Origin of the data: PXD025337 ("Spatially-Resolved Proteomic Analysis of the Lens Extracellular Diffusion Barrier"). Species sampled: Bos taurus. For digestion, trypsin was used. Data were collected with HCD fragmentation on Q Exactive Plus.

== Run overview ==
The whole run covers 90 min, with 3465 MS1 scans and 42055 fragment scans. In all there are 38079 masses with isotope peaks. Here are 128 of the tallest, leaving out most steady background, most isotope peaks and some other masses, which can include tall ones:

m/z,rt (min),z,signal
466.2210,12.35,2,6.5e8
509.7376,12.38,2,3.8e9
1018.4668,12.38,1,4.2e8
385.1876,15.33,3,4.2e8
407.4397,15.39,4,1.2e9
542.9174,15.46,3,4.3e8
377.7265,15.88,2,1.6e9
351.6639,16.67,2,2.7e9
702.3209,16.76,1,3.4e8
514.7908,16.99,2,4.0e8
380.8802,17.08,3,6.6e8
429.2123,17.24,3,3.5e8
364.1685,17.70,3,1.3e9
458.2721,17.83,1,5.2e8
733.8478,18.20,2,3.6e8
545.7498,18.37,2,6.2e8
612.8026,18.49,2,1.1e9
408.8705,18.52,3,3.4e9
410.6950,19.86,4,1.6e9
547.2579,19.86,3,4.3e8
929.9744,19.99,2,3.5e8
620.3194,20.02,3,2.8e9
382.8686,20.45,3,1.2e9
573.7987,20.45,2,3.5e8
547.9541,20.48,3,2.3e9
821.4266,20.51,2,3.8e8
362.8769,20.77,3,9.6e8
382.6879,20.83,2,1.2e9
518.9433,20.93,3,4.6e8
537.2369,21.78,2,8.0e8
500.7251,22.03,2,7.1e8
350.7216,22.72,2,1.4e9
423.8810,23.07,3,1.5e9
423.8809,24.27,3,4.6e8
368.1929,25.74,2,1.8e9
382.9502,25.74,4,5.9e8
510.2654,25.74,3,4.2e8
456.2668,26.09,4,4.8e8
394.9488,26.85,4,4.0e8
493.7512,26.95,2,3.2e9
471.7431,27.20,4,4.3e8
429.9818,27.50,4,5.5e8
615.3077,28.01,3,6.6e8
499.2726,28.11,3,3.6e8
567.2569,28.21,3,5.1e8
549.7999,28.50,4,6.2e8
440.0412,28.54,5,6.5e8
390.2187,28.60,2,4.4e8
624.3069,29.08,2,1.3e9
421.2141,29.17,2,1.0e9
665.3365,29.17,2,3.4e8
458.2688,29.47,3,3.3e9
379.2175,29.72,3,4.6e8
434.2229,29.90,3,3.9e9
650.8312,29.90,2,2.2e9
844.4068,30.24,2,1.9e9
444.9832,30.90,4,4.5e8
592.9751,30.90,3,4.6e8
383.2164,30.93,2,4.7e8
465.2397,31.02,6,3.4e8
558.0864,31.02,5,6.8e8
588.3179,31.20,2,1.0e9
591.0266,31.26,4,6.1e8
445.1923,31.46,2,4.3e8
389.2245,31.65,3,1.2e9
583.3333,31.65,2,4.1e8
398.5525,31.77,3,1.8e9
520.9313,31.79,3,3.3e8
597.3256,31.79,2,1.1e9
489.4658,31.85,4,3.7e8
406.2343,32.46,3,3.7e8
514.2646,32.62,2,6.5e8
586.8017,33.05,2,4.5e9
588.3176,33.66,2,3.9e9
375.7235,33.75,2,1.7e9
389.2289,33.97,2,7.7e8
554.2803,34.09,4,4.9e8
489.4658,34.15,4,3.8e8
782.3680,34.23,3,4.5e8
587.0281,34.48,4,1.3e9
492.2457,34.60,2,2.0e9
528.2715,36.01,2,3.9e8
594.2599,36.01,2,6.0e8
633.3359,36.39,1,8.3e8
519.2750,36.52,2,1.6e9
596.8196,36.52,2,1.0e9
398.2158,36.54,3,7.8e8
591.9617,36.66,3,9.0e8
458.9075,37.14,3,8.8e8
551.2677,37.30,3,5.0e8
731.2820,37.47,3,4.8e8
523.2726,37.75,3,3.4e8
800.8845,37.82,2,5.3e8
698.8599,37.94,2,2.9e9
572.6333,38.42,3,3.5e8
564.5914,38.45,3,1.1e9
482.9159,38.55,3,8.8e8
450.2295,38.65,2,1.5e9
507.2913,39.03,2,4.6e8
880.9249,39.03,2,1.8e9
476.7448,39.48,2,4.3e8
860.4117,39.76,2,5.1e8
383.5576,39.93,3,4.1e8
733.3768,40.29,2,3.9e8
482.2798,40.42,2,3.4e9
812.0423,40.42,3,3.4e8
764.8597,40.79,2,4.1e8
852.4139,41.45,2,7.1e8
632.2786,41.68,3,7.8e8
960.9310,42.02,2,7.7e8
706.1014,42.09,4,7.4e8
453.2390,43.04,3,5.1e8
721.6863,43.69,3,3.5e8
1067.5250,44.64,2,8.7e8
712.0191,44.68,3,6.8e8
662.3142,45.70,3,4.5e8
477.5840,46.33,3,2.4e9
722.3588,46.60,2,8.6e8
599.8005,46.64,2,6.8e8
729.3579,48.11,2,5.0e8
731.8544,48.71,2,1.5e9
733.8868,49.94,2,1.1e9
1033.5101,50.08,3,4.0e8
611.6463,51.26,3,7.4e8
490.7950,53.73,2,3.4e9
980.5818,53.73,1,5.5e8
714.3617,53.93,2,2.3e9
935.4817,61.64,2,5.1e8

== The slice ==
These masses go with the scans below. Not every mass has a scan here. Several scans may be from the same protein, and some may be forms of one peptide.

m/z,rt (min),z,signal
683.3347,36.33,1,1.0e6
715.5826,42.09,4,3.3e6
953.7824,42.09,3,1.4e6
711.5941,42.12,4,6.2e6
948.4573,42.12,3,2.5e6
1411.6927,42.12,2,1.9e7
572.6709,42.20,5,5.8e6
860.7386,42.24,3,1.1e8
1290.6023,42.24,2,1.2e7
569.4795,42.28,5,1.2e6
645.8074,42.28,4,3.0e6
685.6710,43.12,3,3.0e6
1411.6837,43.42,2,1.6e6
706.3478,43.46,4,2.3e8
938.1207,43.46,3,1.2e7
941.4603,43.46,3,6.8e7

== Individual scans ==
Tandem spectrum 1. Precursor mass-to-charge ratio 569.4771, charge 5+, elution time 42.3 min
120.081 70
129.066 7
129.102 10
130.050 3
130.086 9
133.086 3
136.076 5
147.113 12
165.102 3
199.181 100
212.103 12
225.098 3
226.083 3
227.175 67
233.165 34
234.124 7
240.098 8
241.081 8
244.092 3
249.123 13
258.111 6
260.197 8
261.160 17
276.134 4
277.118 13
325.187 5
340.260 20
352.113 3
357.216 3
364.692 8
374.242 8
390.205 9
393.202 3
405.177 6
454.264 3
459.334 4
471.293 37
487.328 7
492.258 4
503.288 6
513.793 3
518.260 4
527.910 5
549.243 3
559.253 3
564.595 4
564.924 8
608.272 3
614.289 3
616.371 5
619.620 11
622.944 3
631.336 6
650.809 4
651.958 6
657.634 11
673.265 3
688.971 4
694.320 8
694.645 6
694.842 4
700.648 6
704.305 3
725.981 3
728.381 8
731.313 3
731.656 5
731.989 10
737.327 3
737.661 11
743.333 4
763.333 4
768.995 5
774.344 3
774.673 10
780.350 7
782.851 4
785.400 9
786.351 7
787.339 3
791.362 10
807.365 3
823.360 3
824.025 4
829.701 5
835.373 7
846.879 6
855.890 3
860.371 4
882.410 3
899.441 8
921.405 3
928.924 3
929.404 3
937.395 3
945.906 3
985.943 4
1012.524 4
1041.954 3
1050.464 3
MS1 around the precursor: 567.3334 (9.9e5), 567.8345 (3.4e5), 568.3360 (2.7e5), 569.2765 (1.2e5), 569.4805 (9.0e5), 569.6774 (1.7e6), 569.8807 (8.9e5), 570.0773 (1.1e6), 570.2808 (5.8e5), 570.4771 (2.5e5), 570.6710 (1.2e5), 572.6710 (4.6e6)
Peak labels: 199.181: a2, 120.081: Imm-F, 227.175: b2, 471.293: y4, 233.165: IF-CO internal, 340.260: b3, 261.160: IF internal, 277.118: FE internal, 249.123: FE-CO internal, 147.113: y1, 212.103: PN internal, 657.634: y17³⁺, 619.620: y16³⁺, 791.362: y14²⁺, 129.102: y1-H2O, 390.205: IFE internal, 785.400: y7, 130.086: y1-NH3, 899.441: y8, 240.098: EQ-H2O internal, 364.692: y6²⁺, 694.320: y12²⁺, 260.197: y2, 374.242: y3, 728.381: y6, 835.373: y21³⁺, 786.351: y20³⁺, 487.328: b4, 503.288: IIFE internal, 700.648: y18³⁺, 258.111: EQ internal, 846.879: y15-NH3²⁺, 405.177: FEQ internal, 527.910: y14³⁺, 325.187: PNL internal, 616.371: b5, 518.260: IFEQ internal, 743.333: y19³⁺, 459.334: a4, 782.851: y14-NH3²⁺, 650.809: y11²⁺, 1012.524: y9, 276.134: FQ internal, 985.943: y17²⁺, 1050.464: y18²⁺, 226.083: EN-H2O internal, 244.092: EN internal, 928.924: y16²⁺, 454.264: y4-NH3, 393.202: y7²⁺, 882.410: y8-NH3, 1041.954: y18-NH3²⁺, 357.216: y3-NH3, 225.098: HS internal
Interpretation: IIIFEQENFQGHSHELNGPC(+57.02)PNLK and a sodium ion in place of a proton (+21.982 Da), position not fixed by the fragments (confidence 0.90)
Protein: Beta-crystallin B2 (CRYBB2, P02522)

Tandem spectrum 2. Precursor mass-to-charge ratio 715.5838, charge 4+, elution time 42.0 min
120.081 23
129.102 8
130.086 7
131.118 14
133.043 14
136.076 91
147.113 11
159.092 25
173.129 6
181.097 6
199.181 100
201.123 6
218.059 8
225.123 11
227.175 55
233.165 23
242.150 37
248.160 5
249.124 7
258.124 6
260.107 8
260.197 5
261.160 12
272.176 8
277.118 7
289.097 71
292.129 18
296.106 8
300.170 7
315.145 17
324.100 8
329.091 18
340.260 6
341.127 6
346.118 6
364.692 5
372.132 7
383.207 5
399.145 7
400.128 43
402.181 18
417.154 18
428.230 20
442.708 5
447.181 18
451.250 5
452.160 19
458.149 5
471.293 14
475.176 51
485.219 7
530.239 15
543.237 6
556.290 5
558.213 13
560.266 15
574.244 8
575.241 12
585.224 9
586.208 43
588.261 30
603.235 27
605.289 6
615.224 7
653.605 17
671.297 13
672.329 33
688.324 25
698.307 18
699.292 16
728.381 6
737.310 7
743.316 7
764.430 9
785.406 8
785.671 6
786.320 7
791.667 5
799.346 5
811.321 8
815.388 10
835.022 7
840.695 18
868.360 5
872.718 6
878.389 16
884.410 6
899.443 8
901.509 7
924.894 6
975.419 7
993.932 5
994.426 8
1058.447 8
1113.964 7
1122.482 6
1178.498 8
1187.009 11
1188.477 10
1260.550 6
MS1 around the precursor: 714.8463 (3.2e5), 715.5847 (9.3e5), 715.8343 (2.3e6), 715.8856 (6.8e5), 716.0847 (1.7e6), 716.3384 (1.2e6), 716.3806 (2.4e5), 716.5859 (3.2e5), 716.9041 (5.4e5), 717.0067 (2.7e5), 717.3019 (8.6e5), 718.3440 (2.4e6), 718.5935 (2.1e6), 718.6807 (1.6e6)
Against scan 1, the neutral mass is about 15.96 Da heavier. The peaks in common include scan 1's b3, y1, y2, y4, y6, y6²⁺, y7 and y8. Shifted by that mass, divided by the ion's charge: scan 1's y14²⁺ to 799.346, y17²⁺ to 993.932, y18²⁺ to 1058.447, y20³⁺ to 791.667, y21³⁺ to 840.695.
Peak labels: 199.181: a2, 227.175: b2, 120.081: Imm-F, 840.695: y21³⁺, 878.389: y22³⁺, 471.293: y4, 133.043: Imm-C(cam), 147.113: y1, 1187.009: y20²⁺, 899.443: y8, 1058.447: y18²⁺, 129.102: y1-H2O, 1178.498: y20-NH3²⁺, 994.426: y17²⁺ iso1, 785.406: y7, 1113.964: y19-NH3²⁺, 485.219: C(+57.02)PNL internal, 372.132: C(+57.02)PN internal, 130.086: y1-NH3, 1122.482: y19²⁺, 728.381: y6, 1260.550: y21²⁺, 340.260: b3, 993.932: y17²⁺, 364.692: y6²⁺, 791.667: y20³⁺, 260.197: y2, 799.346: y14²⁺
Interpretation: IIIFEQENFQGHSHELNGPC(+57.02)PNLK + a calcium ion in place of two protons (+37.947 Da) (site open) (confidence 0.90)
Protein: Beta-crystallin B2 (CRYBB2, P02522)

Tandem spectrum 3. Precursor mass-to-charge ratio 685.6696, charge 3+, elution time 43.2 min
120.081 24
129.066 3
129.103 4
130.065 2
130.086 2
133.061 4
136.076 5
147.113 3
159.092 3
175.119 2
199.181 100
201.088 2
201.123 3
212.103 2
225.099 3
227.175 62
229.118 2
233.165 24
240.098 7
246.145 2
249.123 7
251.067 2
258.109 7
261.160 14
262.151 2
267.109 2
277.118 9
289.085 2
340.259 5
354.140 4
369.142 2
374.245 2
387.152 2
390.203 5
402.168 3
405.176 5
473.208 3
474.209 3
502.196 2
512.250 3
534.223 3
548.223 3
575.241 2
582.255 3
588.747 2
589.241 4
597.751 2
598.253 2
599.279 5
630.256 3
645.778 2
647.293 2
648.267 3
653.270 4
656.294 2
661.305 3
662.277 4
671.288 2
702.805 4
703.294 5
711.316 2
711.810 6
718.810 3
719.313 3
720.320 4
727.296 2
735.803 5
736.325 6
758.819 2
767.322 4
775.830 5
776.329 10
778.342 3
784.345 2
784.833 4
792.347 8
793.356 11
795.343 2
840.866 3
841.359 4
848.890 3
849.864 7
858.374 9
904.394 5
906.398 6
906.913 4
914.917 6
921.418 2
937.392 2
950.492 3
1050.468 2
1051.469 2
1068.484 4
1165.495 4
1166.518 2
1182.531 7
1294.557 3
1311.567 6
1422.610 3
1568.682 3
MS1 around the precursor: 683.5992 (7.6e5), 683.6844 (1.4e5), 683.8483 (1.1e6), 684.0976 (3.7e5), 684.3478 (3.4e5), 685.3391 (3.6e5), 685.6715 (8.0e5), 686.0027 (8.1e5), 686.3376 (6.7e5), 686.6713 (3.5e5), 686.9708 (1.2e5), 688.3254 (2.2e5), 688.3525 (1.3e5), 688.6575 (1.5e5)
Against scan 1, this peptide measures about 788.36 Da lighter. Recurring here: that scan's b2 and b3. Shifted by that mass, divided by the ion's charge: scan 1's y18²⁺ to 656.294 (y11²⁺ here).
Peak labels: 199.181: a2, 227.175: b2, 233.165: IF-CO internal, 120.081: Imm-F, 261.160: IF internal, 793.356: y7, 776.329: y7-NH3, 277.118: FE internal, 858.374: y14²⁺, 849.864: y14-NH3²⁺, 240.098: EQ-H2O internal, 258.109: EQ internal, 249.123: FE-CO internal, 1182.531: y10, 914.917: y15²⁺, 711.810: y12-NH3²⁺, 1311.567: y11, 906.398: y15-NH3²⁺, 390.203: IFE internal, 904.394: y8-NH3, 405.176: FEQ internal, 599.279: y5, 775.830: y13-H2O²⁺, 340.259: b3, 784.833: y13²⁺, 133.061: y1, 1068.484: y9, 720.320: y12²⁺, 354.140: SHE internal, 1165.495: y10-NH3, 534.223: FEQE internal, 512.250: y4, 1422.610: y12-NH3, 1294.557: y11-NH3, 1568.682: y13, 582.255: y5-NH3, 225.099: HS internal, 719.313: y6-NH3, 1051.469: y9-NH3, 647.293: y11-H2O²⁺, 267.109: HE internal, 387.152: EQE internal, 246.145: y2, 711.316: y12-H2O²⁺, 374.245: IIF internal, 921.418: y8, 369.142: EQE-H2O internal, 229.118: y2-NH3, 656.294: y11²⁺, 1050.468: y9-H2O
Interpretation: IIIFEQENFQGHSHELN (confidence 0.99)
Protein: Beta-crystallin B2 (CRYBB2, P02522)

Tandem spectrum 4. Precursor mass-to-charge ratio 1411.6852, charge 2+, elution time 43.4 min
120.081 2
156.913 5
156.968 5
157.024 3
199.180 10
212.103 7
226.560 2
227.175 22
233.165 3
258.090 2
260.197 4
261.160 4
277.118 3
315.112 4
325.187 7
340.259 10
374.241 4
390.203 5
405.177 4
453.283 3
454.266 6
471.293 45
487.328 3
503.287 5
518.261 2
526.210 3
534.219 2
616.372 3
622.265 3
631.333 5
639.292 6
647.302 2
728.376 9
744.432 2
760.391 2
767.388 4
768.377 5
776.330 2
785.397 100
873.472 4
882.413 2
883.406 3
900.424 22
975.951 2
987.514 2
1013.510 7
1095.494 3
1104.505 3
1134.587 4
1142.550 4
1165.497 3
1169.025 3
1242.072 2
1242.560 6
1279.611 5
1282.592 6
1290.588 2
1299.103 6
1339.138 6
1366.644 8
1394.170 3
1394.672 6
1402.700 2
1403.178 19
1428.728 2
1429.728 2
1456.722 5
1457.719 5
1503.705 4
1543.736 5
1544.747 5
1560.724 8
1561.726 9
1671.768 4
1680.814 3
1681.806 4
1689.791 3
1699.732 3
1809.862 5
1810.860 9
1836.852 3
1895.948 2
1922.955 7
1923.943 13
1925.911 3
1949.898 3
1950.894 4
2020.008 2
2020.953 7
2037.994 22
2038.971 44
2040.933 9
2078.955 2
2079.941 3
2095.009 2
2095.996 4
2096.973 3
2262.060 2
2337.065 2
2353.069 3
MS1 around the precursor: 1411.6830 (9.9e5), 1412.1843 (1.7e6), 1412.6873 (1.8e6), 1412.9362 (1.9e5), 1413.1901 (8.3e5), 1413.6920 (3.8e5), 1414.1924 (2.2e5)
Compared with scan 1, the neutral mass is about 20.99 Da lighter. Recurring here: scan 1's b3, b4, b5, y2, y3, y4, y6 and y7.
Peak labels: 785.397: y7, 471.293: y4, 227.175: b2, 900.424: y8, 1403.178: precursor-NH3²⁺, 1923.943: b16 iso1, 199.180: a2, 340.259: b3, 728.376: y6, 1561.726: y14 iso1, 1810.860: b15 iso1, 1366.644: y12, 1560.724: y14, 1013.510: y9, 212.103: PN internal, 1922.955: b16, 325.187: PNL internal, 2020.953: b17-NH3, 454.266: y4-NH3, 390.203: IFE internal, 1457.719: b12 iso1, 1279.611: y11, 1456.722: b12, 1809.862: b15, 503.287: IIFE internal, 768.377: y7-NH3, 1142.550: y10, 2095.996: b18 iso1, 315.112: GPC(+57.02) internal, 1503.705: y13, 1950.894: y17 iso1, 374.241: y3, 1681.806: b14 iso1, 261.160: IF internal, 1134.587: b9, 873.472: b7, 260.197: y2, 1671.768: y15-NH3, 405.177: FEQ internal, 277.118: FE internal, 1949.898: y17, 883.406: y8-NH3, 616.372: b5, 453.283: y4-H2O, 1680.814: b14, 233.165: IF-CO internal, 2079.941: y18 iso1, 1095.494: y19-NH3²⁺, 487.328: b4, 120.081: Imm-F, 744.432: b6, 2095.009: b18, 1429.728: a12 iso1, 518.261: IFEQ internal, 258.090: PC(+57.02) internal, 987.514: b8, 534.219: FEQE internal, 1428.728: a12, 2078.955: y18
Interpretation: IIIFEQENFQGHSHELN(+0.98)GPC(+57.02)PNLK (confidence 0.99)
Protein: Beta-crystallin B2 (CRYBB2, P02522)

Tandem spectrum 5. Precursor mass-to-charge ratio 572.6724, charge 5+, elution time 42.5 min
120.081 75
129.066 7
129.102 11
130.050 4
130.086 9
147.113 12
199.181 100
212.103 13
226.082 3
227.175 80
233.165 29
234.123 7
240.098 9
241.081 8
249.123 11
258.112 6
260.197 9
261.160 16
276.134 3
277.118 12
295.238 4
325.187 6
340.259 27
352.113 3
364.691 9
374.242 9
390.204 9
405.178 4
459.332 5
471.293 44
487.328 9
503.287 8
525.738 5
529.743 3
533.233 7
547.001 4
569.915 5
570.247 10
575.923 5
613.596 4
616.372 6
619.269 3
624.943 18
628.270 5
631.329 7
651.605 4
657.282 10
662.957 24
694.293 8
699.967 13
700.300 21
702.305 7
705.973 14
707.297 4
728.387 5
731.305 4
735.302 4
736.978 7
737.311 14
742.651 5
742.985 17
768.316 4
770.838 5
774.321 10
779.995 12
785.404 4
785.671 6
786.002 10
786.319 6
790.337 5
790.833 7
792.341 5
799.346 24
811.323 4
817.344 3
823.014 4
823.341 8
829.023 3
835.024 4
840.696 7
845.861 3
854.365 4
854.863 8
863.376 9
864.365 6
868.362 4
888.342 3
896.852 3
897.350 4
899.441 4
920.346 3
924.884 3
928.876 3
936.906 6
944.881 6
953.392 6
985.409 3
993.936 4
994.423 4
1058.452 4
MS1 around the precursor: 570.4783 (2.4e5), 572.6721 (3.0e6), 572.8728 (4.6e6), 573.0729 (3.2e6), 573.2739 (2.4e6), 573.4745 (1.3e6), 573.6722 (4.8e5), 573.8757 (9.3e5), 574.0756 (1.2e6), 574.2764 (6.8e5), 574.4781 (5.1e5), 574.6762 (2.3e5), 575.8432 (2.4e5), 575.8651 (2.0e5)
Same neutral mass as scan 2, at another charge and at about the same time. A modification may sit on another residue here, which would move the fragments between the two sites. Recurring here: that scan's y6, y6²⁺, y7, y8, y14²⁺, y17²⁺, y18²⁺ and y21³⁺.
Peak labels: 199.181: a2, 227.175: b2, 120.081: Imm-F, 471.293: y4, 233.165: IF-CO internal, 340.259: b3, 799.346: y14²⁺, 662.957: y17³⁺, 624.943: y16³⁺, 261.160: IF internal, 705.973: y18³⁺, 212.103: PN internal, 147.113: y1, 277.118: FE internal, 129.102: y1-H2O, 249.123: FE-CO internal, 390.204: IFE internal, 364.691: y6²⁺, 374.242: y3, 260.197: y2, 130.086: y1-NH3, 487.328: b4, 863.376: y15²⁺, 854.863: y15-NH3²⁺, 503.287: IIFE internal, 631.329: y5, 790.833: y14-NH3²⁺, 840.696: y21³⁺, 702.305: y12²⁺, 533.233: y14³⁺, 936.906: y16²⁺, 325.187: PNL internal, 616.372: b5, 770.838: y13²⁺, 575.923: y15³⁺, 459.332: a4, 728.387: y6, 790.337: y14-H2O²⁺, 993.936: y17²⁺, 1058.452: y18²⁺, 854.365: y15-H2O²⁺, 405.178: FEQ internal, 785.404: y7, 899.441: y8, 276.134: FQ internal, 985.409: y17-NH3²⁺
Interpretation: IIIFEQENFQGHSHELNGPC(+57.02)PNLK plus a potassium ion in place of a proton (+37.956 Da), site not determined (confidence 0.90)
Protein: Beta-crystallin B2 (CRYBB2, P02522)

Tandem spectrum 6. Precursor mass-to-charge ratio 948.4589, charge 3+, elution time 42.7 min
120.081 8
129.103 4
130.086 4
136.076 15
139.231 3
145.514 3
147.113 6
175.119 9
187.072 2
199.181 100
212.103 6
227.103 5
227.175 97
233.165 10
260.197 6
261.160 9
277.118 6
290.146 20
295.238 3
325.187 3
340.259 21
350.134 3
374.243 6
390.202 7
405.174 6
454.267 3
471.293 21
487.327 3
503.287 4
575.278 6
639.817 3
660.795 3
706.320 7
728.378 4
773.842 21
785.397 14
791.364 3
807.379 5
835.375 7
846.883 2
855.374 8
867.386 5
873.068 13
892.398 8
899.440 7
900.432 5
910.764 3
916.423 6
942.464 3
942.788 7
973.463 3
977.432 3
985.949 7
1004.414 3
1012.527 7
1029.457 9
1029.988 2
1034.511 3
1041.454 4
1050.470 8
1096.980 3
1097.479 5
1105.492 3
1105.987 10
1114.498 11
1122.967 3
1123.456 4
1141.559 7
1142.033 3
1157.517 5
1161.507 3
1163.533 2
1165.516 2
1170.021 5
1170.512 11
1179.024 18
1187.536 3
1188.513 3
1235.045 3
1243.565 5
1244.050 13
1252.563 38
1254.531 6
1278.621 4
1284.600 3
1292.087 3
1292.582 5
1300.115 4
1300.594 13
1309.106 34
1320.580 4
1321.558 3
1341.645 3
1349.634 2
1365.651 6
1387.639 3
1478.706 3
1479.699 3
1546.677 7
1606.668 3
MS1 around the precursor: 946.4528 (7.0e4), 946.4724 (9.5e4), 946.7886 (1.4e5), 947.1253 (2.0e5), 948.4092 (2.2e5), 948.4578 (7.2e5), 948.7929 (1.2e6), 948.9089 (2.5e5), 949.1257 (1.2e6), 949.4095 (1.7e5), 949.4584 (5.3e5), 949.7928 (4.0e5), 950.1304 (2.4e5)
Peak labels: none made
Interpretation: no confident match

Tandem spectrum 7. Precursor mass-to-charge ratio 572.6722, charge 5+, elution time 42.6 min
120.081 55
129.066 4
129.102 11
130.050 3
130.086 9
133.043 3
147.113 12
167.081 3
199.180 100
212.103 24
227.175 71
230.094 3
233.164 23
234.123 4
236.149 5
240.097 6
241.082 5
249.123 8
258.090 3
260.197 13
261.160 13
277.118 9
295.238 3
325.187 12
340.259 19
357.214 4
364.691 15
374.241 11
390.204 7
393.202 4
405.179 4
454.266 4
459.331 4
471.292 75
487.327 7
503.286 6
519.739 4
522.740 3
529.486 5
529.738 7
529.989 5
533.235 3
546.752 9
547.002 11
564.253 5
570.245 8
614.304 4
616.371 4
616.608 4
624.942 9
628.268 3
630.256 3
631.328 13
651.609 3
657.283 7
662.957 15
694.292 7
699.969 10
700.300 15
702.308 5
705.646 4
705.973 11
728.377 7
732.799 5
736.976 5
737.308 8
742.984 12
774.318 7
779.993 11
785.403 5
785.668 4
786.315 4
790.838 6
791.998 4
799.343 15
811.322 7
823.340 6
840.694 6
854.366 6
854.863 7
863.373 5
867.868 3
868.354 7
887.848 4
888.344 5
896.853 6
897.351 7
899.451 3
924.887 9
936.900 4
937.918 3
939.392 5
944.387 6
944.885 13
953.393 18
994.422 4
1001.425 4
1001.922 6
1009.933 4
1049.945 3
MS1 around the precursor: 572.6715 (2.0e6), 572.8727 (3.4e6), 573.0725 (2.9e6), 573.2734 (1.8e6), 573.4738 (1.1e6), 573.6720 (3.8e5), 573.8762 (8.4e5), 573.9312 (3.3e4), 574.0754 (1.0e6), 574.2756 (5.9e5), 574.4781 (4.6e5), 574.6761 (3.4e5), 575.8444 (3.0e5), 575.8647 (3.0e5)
Same precursor as scan 5 and at about the same time. The peaks in common include that scan's y12²⁺, y14²⁺, y14³⁺, y15²⁺, y16³⁺, y17³⁺, y18³⁺ and y21³⁺.
Peak labels: 199.180: a2, 471.292: y4, 227.175: b2, 120.081: Imm-F, 212.103: PN internal, 233.164: IF-CO internal, 340.259: b3, 799.343: y14²⁺, 364.691: y6²⁺, 662.957: y17³⁺, 631.328: y5, 260.197: y2, 261.160: IF internal, 325.187: PNL internal, 147.113: y1, 129.102: y1-H2O, 705.973: y18³⁺, 374.241: y3, 624.942: y16³⁺, 277.118: FE internal, 130.086: y1-NH3, 249.123: FE-CO internal, 390.204: IFE internal, 487.327: b4, 728.377: y6, 854.863: y15-NH3²⁺, 790.838: y14-NH3²⁺, 840.694: y21³⁺, 854.366: y15-H2O²⁺, 503.286: IIFE internal, 236.149: y4²⁺, 785.403: y7, 863.373: y15²⁺, 702.308: y12²⁺, 616.608: b15³⁺, 357.214: y3-NH3, 393.202: y7²⁺, 616.371: b5, 454.266: y4-NH3, 459.331: a4, 405.179: FEQ internal, 258.090: PC(+57.02) internal, 230.094: PC(+57.02)-CO internal, 533.235: y14³⁺, 1049.945: y18-NH3²⁺, 133.043: Imm-C(cam)
Interpretation: IIIFEQENFQGHSHELNGPC(+57.02)PNLK, carrying a potassium ion in place of a proton (+37.956 Da) at an undetermined site (confidence 0.90)
Protein: Beta-crystallin B2 (CRYBB2, P02522)

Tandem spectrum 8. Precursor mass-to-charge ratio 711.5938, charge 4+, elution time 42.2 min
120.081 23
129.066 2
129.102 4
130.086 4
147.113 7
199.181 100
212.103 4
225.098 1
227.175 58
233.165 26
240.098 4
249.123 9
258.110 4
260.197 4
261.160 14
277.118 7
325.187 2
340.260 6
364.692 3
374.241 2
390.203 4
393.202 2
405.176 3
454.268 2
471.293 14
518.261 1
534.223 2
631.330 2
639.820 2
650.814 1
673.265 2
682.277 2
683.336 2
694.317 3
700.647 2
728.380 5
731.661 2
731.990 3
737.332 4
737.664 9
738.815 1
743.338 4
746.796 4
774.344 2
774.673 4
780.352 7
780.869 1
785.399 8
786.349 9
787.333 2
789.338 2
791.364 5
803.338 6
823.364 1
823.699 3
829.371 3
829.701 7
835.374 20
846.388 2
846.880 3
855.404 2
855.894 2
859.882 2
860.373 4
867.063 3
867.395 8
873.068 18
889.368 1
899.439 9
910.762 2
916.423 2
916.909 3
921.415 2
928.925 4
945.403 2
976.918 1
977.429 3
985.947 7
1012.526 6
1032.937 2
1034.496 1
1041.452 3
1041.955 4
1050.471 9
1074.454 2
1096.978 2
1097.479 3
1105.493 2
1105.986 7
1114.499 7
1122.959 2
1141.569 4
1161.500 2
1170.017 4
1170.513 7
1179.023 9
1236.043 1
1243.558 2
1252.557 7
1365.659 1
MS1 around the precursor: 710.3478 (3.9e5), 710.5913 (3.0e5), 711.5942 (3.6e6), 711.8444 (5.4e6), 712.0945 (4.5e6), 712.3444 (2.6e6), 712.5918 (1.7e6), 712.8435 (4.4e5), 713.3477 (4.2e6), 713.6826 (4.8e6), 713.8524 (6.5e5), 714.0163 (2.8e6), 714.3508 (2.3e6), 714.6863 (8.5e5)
Same neutral mass and time as scan 1, whose y14²⁺, y16²⁺, y17²⁺, y18²⁺, y18³⁺, y19³⁺, y20³⁺ and y21³⁺ are here too. So it is probably the same peptide, though this scan can't settle it alone.
Peak labels: none made
Interpretation: unidentified

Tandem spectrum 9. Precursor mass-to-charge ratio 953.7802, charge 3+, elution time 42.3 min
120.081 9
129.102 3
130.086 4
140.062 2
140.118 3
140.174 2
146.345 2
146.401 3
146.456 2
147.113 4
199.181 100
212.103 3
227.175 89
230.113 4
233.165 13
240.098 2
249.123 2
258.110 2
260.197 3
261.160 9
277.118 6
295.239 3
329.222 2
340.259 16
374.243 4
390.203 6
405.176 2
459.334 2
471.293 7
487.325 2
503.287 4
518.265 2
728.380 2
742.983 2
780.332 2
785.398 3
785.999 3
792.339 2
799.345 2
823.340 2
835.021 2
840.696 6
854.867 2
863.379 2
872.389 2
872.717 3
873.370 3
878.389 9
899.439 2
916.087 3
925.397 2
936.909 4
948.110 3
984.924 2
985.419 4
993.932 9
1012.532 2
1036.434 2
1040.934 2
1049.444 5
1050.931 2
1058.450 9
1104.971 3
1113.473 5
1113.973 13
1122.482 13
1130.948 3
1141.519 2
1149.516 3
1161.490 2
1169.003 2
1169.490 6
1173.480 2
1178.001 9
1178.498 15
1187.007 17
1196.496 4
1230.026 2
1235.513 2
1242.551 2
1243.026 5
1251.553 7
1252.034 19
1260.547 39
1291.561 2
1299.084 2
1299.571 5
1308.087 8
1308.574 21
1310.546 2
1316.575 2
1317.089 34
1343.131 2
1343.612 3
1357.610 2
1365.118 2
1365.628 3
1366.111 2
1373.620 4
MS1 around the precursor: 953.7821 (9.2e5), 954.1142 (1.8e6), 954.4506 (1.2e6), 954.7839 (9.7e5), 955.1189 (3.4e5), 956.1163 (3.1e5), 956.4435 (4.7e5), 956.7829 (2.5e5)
Same neutral mass as scan 2, in a different charge state and at about the same time. Recurring here: scan 2's y14²⁺, y17²⁺, y18²⁺, y19²⁺, y20²⁺, y21²⁺, y21³⁺ and y22³⁺.
Peak labels: 199.181: a2, 227.175: b2, 1260.547: y21²⁺, 1317.089: y22²⁺, 1308.574: y22-NH3²⁺, 1252.034: y21-NH3²⁺, 1187.007: y20²⁺, 340.259: b3, 1178.498: y20-NH3²⁺, 1122.482: y19²⁺, 233.165: IF-CO internal, 1113.973: y19-NH3²⁺, 878.389: y22³⁺, 993.932: y17²⁺, 261.160: IF internal, 1058.450: y18²⁺, 120.081: Imm-F, 1178.001: y20-H2O²⁺, 1308.087: y22-H2O²⁺, 471.293: y4, 840.696: y21³⁺, 277.118: FE internal, 390.203: IFE internal, 1049.444: y18-H2O²⁺, 1113.473: y19-H2O²⁺, 147.113: y1, 130.086: y1-NH3, 985.419: y17-NH3²⁺, 936.909: y16²⁺, 1373.620: y23²⁺, 374.243: y3, 503.287: IIFE internal, 230.113: EQ-CO internal, 260.197: y2, 785.398: y7, 948.110: precursor-NH3³⁺, 1365.628: y23-NH3²⁺ iso1, 916.087: y23³⁺, 129.102: y1-H2O, 212.103: PN internal, 799.345: y14²⁺, 249.123: FE-CO internal, 405.176: FEQ internal, 487.325: b4, 863.379: y15²⁺, 854.867: y15-NH3²⁺, 1012.532: y9, 240.098: EQ-H2O internal, 1161.490: y10-H2O, 984.924: y17-H2O²⁺, 899.439: y8, 1291.561: b22-H2O²⁺, 258.110: EQ internal, 1365.118: y23-NH3²⁺, 1316.575: y11, 728.380: y6, 459.334: a4, 518.265: IFEQ internal
Interpretation: IIIFEQENFQGHSHELNGPC(+57.02)PNLK and a calcium ion in place of two protons (+37.947 Da), position not fixed by the fragments (confidence 0.90)
Protein: Beta-crystallin B2 (CRYBB2, P02522)

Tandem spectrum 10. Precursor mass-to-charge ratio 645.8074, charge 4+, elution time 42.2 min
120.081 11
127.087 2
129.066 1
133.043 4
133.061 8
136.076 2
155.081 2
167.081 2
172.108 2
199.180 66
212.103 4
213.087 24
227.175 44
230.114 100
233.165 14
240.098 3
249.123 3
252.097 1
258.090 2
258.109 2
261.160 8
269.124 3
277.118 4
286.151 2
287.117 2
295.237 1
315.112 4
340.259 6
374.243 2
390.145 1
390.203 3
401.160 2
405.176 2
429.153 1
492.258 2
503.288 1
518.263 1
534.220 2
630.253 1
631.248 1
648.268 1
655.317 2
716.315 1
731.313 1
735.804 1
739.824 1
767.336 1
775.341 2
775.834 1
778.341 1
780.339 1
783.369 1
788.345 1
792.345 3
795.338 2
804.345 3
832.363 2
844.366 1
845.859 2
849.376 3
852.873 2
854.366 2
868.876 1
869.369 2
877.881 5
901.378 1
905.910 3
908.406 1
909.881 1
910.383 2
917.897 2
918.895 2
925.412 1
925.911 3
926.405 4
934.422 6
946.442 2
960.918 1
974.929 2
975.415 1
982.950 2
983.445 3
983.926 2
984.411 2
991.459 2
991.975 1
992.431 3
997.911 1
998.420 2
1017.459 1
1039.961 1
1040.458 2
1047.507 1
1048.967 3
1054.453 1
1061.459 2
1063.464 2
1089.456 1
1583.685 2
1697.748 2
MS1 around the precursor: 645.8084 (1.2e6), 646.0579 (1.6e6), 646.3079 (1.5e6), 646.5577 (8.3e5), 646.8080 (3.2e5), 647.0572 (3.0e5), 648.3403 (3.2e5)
Against scan 3, this peptide measures about 525.21 Da heavier. The peaks in common include that scan's b2, b3 and y1. Shifted by that mass, divided by the ion's charge: that scan's y11²⁺ to 918.895 (y16²⁺ here).
Peak labels: 230.114: y2, 199.180: a2, 227.175: b2, 213.087: y2-NH3, 233.165: IF-CO internal, 120.081: Imm-F, 261.160: IF internal, 133.061: y1, 340.259: b3, 133.043: Imm-C(cam), 212.103: y2-H2O, 277.118: FE internal, 315.112: GPC(+57.02) internal, 390.203: IFE internal, 240.098: EQ-H2O internal, 249.123: FE-CO internal, 269.124: NGP internal, 258.090: PC(+57.02) internal, 405.176: FEQ internal, 918.895: y16²⁺, 910.383: y16-NH3²⁺, 155.081: GP internal, 845.859: y15-NH3²⁺, 258.109: EQ internal, 127.087: GP-CO internal, 854.366: y15²⁺, 534.220: FEQE internal, 374.243: IIF internal, 390.145: y3, 1047.507: b18²⁺, 503.288: IIFE internal, 909.881: y16-H2O²⁺, 518.263: IFEQ internal, 788.345: y14-H2O²⁺, 429.153: NGPC(+57.02) internal
Interpretation: IIIFEQENFQGHSHELNGPC(+57.02)PN (confidence 0.90)
Protein: Beta-crystallin B2 (CRYBB2, P02522)

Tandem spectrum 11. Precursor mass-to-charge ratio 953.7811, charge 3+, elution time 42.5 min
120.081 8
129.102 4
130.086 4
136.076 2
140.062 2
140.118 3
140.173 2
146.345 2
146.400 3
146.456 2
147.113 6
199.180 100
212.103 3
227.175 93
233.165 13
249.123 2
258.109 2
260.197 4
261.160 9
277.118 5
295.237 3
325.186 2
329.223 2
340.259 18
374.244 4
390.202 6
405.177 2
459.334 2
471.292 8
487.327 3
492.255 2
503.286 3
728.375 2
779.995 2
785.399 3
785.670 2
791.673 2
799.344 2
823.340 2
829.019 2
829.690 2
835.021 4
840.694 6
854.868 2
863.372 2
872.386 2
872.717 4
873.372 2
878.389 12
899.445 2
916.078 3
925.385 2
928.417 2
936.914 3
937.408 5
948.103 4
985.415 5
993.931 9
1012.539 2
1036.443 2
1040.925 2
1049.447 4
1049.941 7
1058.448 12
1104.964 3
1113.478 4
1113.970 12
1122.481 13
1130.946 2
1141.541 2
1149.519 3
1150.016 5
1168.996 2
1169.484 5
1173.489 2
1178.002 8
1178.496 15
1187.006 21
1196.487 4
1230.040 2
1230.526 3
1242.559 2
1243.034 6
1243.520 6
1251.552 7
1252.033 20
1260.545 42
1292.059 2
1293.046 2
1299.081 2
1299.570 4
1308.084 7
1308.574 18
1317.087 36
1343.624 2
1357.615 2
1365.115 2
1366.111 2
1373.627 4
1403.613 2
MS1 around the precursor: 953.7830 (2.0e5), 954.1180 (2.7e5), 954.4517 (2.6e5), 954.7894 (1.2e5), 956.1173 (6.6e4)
Same neutral mass as scan 7, in a different charge state and at about the same time. Shared peaks include scan 7's y2, y3, y4, y6, y7, y14²⁺, y15²⁺ and y21³⁺.
Peak labels: 199.180: a2, 227.175: b2, 1260.545: y21²⁺, 1317.087: y22²⁺, 1187.006: y20²⁺, 1252.033: y21-NH3²⁺, 1308.574: y22-NH3²⁺, 340.259: b3, 1178.496: y20-NH3²⁺, 1122.481: y19²⁺, 233.165: IF-CO internal, 1113.970: y19-NH3²⁺, 878.389: y22³⁺, 1058.448: y18²⁺, 261.160: IF internal, 993.931: y17²⁺, 471.292: y4, 120.081: Imm-F, 1178.002: y20-H2O²⁺, 1251.552: y21-H2O²⁺, 1308.084: y22-H2O²⁺, 1049.941: y18-NH3²⁺, 390.202: IFE internal, 840.694: y21³⁺, 147.113: y1, 985.415: y17-NH3²⁺, 937.408: y16²⁺ iso1, 277.118: FE internal, 1299.570: y11-NH3, 374.244: y3, 948.103: precursor-NH3³⁺, 1049.447: y18-H2O²⁺, 1113.478: y19-H2O²⁺, 1373.627: y23²⁺, 260.197: y2, 130.086: y1-NH3, 129.102: y1-H2O, 503.286: IIFE internal, 936.914: y16²⁺, 212.103: PN internal, 785.399: y7, 487.327: b4, 249.123: FE-CO internal, 799.344: y14²⁺, 863.372: y15²⁺, 1292.059: b22-NH3²⁺, 1365.115: y23-NH3²⁺, 405.177: FEQ internal, 899.445: y8, 854.868: y15-NH3²⁺, 1403.613: y12, 258.109: EQ internal, 459.334: a4, 325.186: PNL internal, 728.375: y6
Interpretation: IIIFEQENFQGHSHELNGPC(+57.02)PNLK with a potassium ion in place of a proton (+37.956 Da) (unlocalised) (confidence 0.90)
Protein: Beta-crystallin B2 (CRYBB2, P02522)

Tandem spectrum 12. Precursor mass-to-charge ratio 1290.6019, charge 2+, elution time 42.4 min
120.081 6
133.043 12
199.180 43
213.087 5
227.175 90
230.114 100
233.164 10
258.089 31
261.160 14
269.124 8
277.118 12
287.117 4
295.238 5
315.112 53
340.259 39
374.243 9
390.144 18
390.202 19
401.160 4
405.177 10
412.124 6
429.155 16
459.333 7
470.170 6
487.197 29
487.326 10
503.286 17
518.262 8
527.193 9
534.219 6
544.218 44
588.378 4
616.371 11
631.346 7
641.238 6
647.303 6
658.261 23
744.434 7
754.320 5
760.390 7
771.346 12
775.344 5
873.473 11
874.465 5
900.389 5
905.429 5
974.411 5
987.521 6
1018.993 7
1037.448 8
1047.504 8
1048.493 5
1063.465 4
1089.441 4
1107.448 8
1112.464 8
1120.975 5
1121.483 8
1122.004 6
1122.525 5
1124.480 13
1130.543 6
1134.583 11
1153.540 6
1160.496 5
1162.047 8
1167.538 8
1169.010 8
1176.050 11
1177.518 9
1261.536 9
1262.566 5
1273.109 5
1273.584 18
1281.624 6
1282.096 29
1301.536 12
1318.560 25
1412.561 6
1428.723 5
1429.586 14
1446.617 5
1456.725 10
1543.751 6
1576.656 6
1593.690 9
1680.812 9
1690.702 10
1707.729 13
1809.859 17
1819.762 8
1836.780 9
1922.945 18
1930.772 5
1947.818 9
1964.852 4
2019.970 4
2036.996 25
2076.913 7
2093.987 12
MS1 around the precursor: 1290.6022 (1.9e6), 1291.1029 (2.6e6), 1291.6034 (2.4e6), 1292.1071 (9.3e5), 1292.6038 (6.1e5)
Same neutral mass as scan 10, in a different charge state and at about the same time. Shared peaks include that scan's b2, b3, b18²⁺, y2 and y3.
Peak labels: 230.114: y2, 227.175: b2, 315.112: GPC(+57.02) internal, 544.218: y5, 199.180: a2, 340.259: b3, 258.089: PC(+57.02) internal, 1282.096: precursor-NH3²⁺, 487.197: y4, 1318.560: y12, 2036.996: b17, 658.261: y6, 390.202: IFE internal, 1922.945: b16, 390.144: y3, 503.286: IIFE internal, 1809.859: b15, 429.155: NGPC(+57.02) internal, 1429.586: y13-NH3, 261.160: IF internal, 1124.480: y10, 1707.729: y15, 1301.536: y12-NH3, 2093.987: b18, 771.346: y7, 133.043: Imm-C(cam), 277.118: FE internal, 1176.050: b20²⁺, 616.371: b5, 1134.583: b9, 873.473: b7, 405.177: FEQ internal, 1456.725: b12, 1690.702: y15-NH3, 233.164: IF-CO internal, 487.326: b4, 1593.690: y14, 1680.812: b14, 527.193: y5-NH3, 1177.518: y20²⁺, 1261.536: y11, 1836.780: y16, 1947.818: y17-NH3, 374.243: IIF internal, 1169.010: y20-NH3²⁺, 1037.448: y9, 1047.504: b18²⁺, 518.262: IFEQ internal, 269.124: NGP internal, 1112.464: y19-NH3²⁺, 1167.538: b20-NH3²⁺, 1107.448: y10-NH3, 1121.483: y19²⁺ iso1, 744.434: b6, 1018.993: b17²⁺, 459.333: a4, 120.081: Imm-F, 534.219: FEQE internal, 641.238: y6-NH3, 1543.751: b13, 470.170: y4-NH3, 1576.656: y14-NH3, 987.521: b8, 974.411: y17-NH3²⁺, 754.320: y7-NH3, 1120.975: y19²⁺, 213.087: y2-NH3, 900.389: y8, 905.429: b15²⁺, 1446.617: y13, 1428.723: a12, 2019.970: b17-NH3, 588.378: a5
Interpretation: IIIFEQENFQGHSHELNGPC(+57.02)PN (confidence 0.99)
Protein: Beta-crystallin B2 (CRYBB2, P02522)

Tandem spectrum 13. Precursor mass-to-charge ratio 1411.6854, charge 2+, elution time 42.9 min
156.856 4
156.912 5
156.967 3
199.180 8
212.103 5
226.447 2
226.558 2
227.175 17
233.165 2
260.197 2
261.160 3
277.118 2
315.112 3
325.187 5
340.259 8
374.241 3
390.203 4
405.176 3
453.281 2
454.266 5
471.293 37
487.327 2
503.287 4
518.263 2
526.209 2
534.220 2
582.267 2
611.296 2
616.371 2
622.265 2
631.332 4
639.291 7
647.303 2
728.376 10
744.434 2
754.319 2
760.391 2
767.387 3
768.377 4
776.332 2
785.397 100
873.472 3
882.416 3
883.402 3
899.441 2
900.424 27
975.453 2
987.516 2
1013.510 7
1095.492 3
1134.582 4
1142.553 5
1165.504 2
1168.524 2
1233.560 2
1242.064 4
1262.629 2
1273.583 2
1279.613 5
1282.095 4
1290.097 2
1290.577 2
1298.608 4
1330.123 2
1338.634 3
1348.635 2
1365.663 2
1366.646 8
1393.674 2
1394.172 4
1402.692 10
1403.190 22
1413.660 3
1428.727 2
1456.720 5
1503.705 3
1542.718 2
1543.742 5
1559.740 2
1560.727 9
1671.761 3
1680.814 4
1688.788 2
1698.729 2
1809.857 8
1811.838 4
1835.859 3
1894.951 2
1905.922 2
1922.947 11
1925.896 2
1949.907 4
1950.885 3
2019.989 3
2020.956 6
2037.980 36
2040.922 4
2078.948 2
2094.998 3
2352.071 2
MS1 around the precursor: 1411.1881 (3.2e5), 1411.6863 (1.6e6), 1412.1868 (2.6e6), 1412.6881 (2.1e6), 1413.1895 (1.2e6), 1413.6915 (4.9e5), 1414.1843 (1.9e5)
Same precursor as scan 4. Recurring here: scan 4's y9, y10, y11, y12, y13, y14, y17 and y18.
Peak labels: 785.397: y7, 471.293: y4, 2037.980: b17, 900.424: y8, 1403.190: precursor-H2O²⁺ iso1, 227.175: b2, 1922.947: b16, 1402.692: precursor-H2O²⁺, 728.376: y6, 1560.727: y14, 340.259: b3, 1366.646: y12, 199.180: a2, 1809.857: b15, 1013.510: y9, 2020.956: b17-NH3, 1456.720: b12, 212.103: PN internal, 1543.742: b13, 325.187: PNL internal, 454.266: y4-NH3, 1279.613: y11, 1142.553: y10, 1134.582: b9, 631.332: y5, 1298.608: y22²⁺, 503.287: IIFE internal, 1680.814: b14, 1242.064: y21²⁺, 768.377: y7-NH3, 390.203: IFE internal, 1282.095: b22²⁺, 1949.907: y17, 2094.998: b18, 883.402: y8-NH3, 1503.705: y13, 374.241: y3, 873.472: b7, 1338.634: b23²⁺, 315.112: GPC(+57.02) internal, 1835.859: y16, 261.160: IF internal, 1671.761: y15-NH3, 405.176: FEQ internal, 1095.492: y19-NH3²⁺, 616.371: b5, 277.118: FE internal, 260.197: y2, 1428.727: a12, 233.165: IF-CO internal, 2078.948: y18, 744.434: b6, 987.516: b8, 1688.788: y15, 1168.524: y20²⁺, 1348.635: y12-H2O, 1894.951: a16, 1542.718: y14-H2O, 2352.071: b20, 487.327: b4, 1273.583: b22-NH3²⁺, 1330.123: b23-NH3²⁺, 453.281: y4-H2O, 1233.560: y21-NH3²⁺, 534.220: FEQE internal, 975.453: y17²⁺, 518.263: IFEQ internal, 1290.097: y22-NH3²⁺, 1262.629: b10, 1905.922: b16-NH3
Interpretation: IIIFEQENFQGHSHELN(+0.98)GPC(+57.02)PNLK (confidence 0.99)
Protein: Beta-crystallin B2 (CRYBB2, P02522)

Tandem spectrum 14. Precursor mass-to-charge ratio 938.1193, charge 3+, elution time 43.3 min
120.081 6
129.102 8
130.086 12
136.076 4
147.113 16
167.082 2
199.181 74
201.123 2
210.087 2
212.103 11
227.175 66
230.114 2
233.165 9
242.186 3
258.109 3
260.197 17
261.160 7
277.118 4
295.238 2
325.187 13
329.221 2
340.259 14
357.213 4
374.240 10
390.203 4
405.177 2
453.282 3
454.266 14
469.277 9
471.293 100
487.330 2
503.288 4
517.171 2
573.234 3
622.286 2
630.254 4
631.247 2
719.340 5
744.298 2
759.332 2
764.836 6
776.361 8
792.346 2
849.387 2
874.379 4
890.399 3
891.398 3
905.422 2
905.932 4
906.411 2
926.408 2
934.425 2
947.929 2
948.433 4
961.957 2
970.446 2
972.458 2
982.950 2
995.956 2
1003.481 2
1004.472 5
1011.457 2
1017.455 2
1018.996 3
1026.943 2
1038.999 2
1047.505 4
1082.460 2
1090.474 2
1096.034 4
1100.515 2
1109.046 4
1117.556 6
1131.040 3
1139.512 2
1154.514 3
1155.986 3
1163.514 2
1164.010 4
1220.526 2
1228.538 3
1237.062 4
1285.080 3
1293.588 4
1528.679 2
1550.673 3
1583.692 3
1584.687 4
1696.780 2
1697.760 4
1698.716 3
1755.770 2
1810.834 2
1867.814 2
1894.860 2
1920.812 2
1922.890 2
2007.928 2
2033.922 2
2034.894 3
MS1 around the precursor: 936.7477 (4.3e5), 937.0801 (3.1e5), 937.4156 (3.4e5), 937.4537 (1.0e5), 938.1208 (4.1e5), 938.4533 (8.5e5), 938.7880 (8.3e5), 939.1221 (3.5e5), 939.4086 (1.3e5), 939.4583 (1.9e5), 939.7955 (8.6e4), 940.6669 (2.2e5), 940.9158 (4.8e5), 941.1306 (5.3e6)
Compared with scan 4, the neutral mass is about 10.02 Da lighter. The peaks in common include that scan's b2, b3, b4, y2, y3 and y4. Moved by the same mass: scan 4's y8 to 890.399, y9 to 1003.481.
Peak labels: 471.293: y4, 199.181: a2, 227.175: b2, 260.197: y2, 147.113: y1, 340.259: b3, 454.266: y4-NH3, 325.187: PNL internal, 130.086: y1-NH3, 212.103: PN internal, 374.240: y3, 233.165: IF-CO internal, 776.361: y7, 129.102: y1-H2O, 261.160: IF internal, 1117.556: b9-NH3, 120.081: Imm-F, 719.340: y6, 357.213: y3-NH3, 277.118: FE internal, 390.203: IFE internal, 1164.010: y20²⁺ iso1, 1293.588: y22²⁺, 1096.034: b19²⁺, 1047.505: b18²⁺, 503.288: IIFE internal, 1018.996: b17²⁺, 1285.080: y22-NH3²⁺, 1228.538: y21-NH3²⁺, 258.109: EQ internal, 891.398: y8 iso1, 890.399: y8, 1154.514: y20-H2O²⁺, 242.186: y2-H2O, 453.282: y4-H2O, 573.234: PC(+47.98)PNL internal, 622.286: y5, 1090.474: y19-NH3²⁺, 230.114: EQ-CO internal, 405.177: FEQ internal, 1003.481: y9, 487.330: b4, 970.446: y17²⁺, 759.332: y7-NH3, 1038.999: b18-NH3²⁺, 1163.514: y20²⁺
Interpretation: IIIFEQENFQGHSHELNGPC(+47.98)PNLK (confidence 0.90)
Protein: Beta-crystallin B2 (CRYBB2, P02522)

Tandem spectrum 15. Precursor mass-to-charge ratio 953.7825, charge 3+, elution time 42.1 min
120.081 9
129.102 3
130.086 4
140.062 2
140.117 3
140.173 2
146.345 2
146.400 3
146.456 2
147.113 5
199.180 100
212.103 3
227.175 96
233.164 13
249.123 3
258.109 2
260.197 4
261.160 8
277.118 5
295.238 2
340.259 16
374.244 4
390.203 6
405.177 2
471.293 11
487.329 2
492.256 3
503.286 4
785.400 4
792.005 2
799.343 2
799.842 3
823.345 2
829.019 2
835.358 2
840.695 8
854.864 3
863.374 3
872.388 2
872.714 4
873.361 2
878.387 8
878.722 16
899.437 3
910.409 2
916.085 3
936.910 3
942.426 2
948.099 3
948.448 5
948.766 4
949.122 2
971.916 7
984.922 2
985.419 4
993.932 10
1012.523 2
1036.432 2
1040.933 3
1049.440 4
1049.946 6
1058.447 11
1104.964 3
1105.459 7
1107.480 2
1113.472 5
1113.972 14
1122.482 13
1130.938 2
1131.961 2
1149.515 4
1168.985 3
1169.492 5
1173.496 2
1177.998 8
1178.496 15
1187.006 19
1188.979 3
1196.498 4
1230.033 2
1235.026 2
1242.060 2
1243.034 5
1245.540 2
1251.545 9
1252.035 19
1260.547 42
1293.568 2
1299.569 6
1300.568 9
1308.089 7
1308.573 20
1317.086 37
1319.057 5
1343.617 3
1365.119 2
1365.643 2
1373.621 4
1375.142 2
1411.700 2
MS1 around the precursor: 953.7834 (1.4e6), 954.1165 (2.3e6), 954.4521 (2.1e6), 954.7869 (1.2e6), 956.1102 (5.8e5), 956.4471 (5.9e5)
Same neutral mass as scan 5, in a different charge state and at about the same time. The peaks in common include scan 5's y7, y8, y14²⁺, y15²⁺, y16²⁺, y17²⁺, y18²⁺ and y21³⁺.
Peak labels: 199.180: a2, 227.175: b2, 1260.547: y21²⁺, 1317.086: y22²⁺, 1308.573: y22-NH3²⁺, 1187.006: y20²⁺, 1252.035: y21-NH3²⁺, 340.259: b3, 878.722: y22³⁺ iso1, 1178.496: y20-NH3²⁺, 1113.972: y19-NH3²⁺, 1122.482: y19²⁺, 233.164: IF-CO internal, 1058.447: y18²⁺, 471.293: y4, 993.932: y17²⁺, 120.081: Imm-F, 1251.545: y21-H2O²⁺, 1300.568: b22²⁺, 261.160: IF internal, 840.695: y21³⁺, 1177.998: y20-H2O²⁺, 878.387: y22³⁺, 1308.089: y22-H2O²⁺, 1299.569: y11-NH3, 1049.946: y18-NH3²⁺, 390.203: IFE internal, 277.118: FE internal, 147.113: y1, 1113.472: y19-H2O²⁺, 503.286: IIFE internal, 260.197: y2, 374.244: y3, 1049.440: y18-H2O²⁺, 785.400: y7, 985.419: y17-NH3²⁺, 1373.621: y23²⁺, 130.086: y1-NH3, 936.910: y16²⁺, 212.103: PN internal, 129.102: y1-H2O, 948.099: precursor-NH3³⁺, 916.085: y23³⁺, 863.374: y15²⁺, 899.437: y8, 854.864: y15-NH3²⁺, 799.842: y14²⁺ iso1, 249.123: FE-CO internal, 405.177: FEQ internal, 1365.119: y23-NH3²⁺, 799.343: y14²⁺, 1012.523: y9, 984.922: y17-H2O²⁺, 487.329: b4, 258.109: EQ internal, 1235.026: b21-NH3²⁺
Interpretation: IIIFEQENFQGHSHELNGPC(+57.02)PNLK, carrying a potassium ion in place of a proton (+37.956 Da) at an undetermined site (confidence 0.90)
Protein: Beta-crystallin B2 (CRYBB2, P02522)

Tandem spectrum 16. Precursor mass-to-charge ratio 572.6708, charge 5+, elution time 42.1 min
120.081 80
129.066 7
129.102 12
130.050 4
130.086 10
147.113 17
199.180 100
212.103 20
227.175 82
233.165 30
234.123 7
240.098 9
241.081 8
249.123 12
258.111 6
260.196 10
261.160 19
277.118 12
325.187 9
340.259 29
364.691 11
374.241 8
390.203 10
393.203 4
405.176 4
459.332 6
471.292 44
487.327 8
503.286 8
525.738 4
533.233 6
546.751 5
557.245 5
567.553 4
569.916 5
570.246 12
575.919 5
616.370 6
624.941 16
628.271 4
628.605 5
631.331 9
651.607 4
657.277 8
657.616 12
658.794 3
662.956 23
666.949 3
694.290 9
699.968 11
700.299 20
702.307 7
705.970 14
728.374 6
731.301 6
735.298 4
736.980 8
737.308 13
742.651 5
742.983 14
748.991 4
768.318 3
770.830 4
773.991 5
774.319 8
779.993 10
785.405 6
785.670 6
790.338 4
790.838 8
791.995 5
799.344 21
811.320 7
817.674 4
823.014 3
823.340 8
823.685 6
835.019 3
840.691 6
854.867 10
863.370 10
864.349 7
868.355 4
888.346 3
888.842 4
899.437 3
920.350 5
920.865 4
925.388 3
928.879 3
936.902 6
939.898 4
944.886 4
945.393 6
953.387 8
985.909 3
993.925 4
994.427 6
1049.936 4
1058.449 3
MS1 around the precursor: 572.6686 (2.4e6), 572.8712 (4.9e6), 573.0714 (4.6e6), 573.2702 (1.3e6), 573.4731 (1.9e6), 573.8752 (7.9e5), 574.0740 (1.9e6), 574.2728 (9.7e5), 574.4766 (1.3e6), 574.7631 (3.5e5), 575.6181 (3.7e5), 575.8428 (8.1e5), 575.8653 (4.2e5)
Same neutral mass as scan 9, in a different charge state and at about the same time. The peaks in common include scan 9's y6, y8, y14²⁺, y15²⁺, y16²⁺, y17²⁺, y18²⁺ and y21³⁺.
Peak labels: 199.180: a2, 227.175: b2, 120.081: Imm-F, 471.292: y4, 233.165: IF-CO internal, 340.259: b3, 662.956: y17³⁺, 799.344: y14²⁺, 212.103: PN internal, 261.160: IF internal, 147.113: y1, 624.941: y16³⁺, 705.970: y18³⁺, 277.118: FE internal, 249.123: FE-CO internal, 129.102: y1-H2O, 364.691: y6²⁺, 260.196: y2, 130.086: y1-NH3, 390.203: IFE internal, 863.370: y15²⁺, 854.867: y15-NH3²⁺, 325.187: PNL internal, 790.838: y14-NH3²⁺, 503.286: IIFE internal, 374.241: y3, 487.327: b4, 702.307: y12²⁺, 936.902: y16²⁺, 840.691: y21³⁺, 533.233: y14³⁺, 459.332: a4, 728.374: y6, 616.370: b5, 994.427: y17²⁺ iso1, 575.919: y15³⁺, 770.830: y13²⁺, 790.338: y14-H2O²⁺, 393.203: y7²⁺, 405.176: FEQ internal, 993.925: y17²⁺, 1049.936: y18-NH3²⁺, 658.794: y11²⁺, 899.437: y8, 1058.449: y18²⁺
Interpretation: IIIFEQENFQGHSHELNGPC(+57.02)PNLK with a calcium ion in place of two protons (+37.947 Da); the site is not settled (confidence 0.90)
Protein: Beta-crystallin B2 (CRYBB2, P02522)

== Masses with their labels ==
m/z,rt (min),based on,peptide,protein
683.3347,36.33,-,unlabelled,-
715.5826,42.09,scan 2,"IIIFEQENFQGHSHELNGPC(+57.02)PNLK, carrying a calcium ion in place of two protons (+37.947 Da) at an undetermined site",CRYBB2
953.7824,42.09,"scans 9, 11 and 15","IIIFEQENFQGHSHELNGPC(+57.02)PNLK, carrying a calcium ion in place of two protons (+37.947 Da) at an undetermined site",CRYBB2
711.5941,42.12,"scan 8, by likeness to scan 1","IIIFEQENFQGHSHELNGPC(+57.02)PNLK and a sodium ion in place of a proton (+21.982 Da), position not fixed by the fragments",CRYBB2
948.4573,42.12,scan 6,unlabelled,-
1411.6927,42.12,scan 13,IIIFEQENFQGHSHELN(+0.98)GPC(+57.02)PNLK,CRYBB2
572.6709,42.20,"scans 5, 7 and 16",IIIFEQENFQGHSHELNGPC(+57.02)PNLK + a calcium ion in place of two protons (+37.947 Da) (site open),CRYBB2
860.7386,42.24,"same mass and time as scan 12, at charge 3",IIIFEQENFQGHSHELNGPC(+57.02)PN,CRYBB2
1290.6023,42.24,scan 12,IIIFEQENFQGHSHELNGPC(+57.02)PN,CRYBB2
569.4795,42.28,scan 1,"IIIFEQENFQGHSHELNGPC(+57.02)PNLK plus a sodium ion in place of a proton (+21.982 Da), site not determined",CRYBB2
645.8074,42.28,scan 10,IIIFEQENFQGHSHELNGPC(+57.02)PN,CRYBB2
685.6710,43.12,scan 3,IIIFEQENFQGHSHELN,CRYBB2
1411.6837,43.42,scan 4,IIIFEQENFQGHSHELN(+0.98)GPC(+57.02)PNLK,CRYBB2
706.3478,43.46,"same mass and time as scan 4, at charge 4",IIIFEQENFQGHSHELN(+0.98)GPC(+57.02)PNLK,CRYBB2
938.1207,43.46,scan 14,IIIFEQENFQGHSHELNGPC(+47.98)PNLK,CRYBB2
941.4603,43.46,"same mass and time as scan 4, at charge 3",IIIFEQENFQGHSHELN(+0.98)GPC(+57.02)PNLK,CRYBB2

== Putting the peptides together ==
- Scans 1, 2, 3, 4, 5, 7, 9, 10, 11, 12, 13, 14, 15 and 16: 3 peptides of Beta-crystallin B2 (CRYBB2, P02522). These scans cover residues 19-42 of its 205 residues.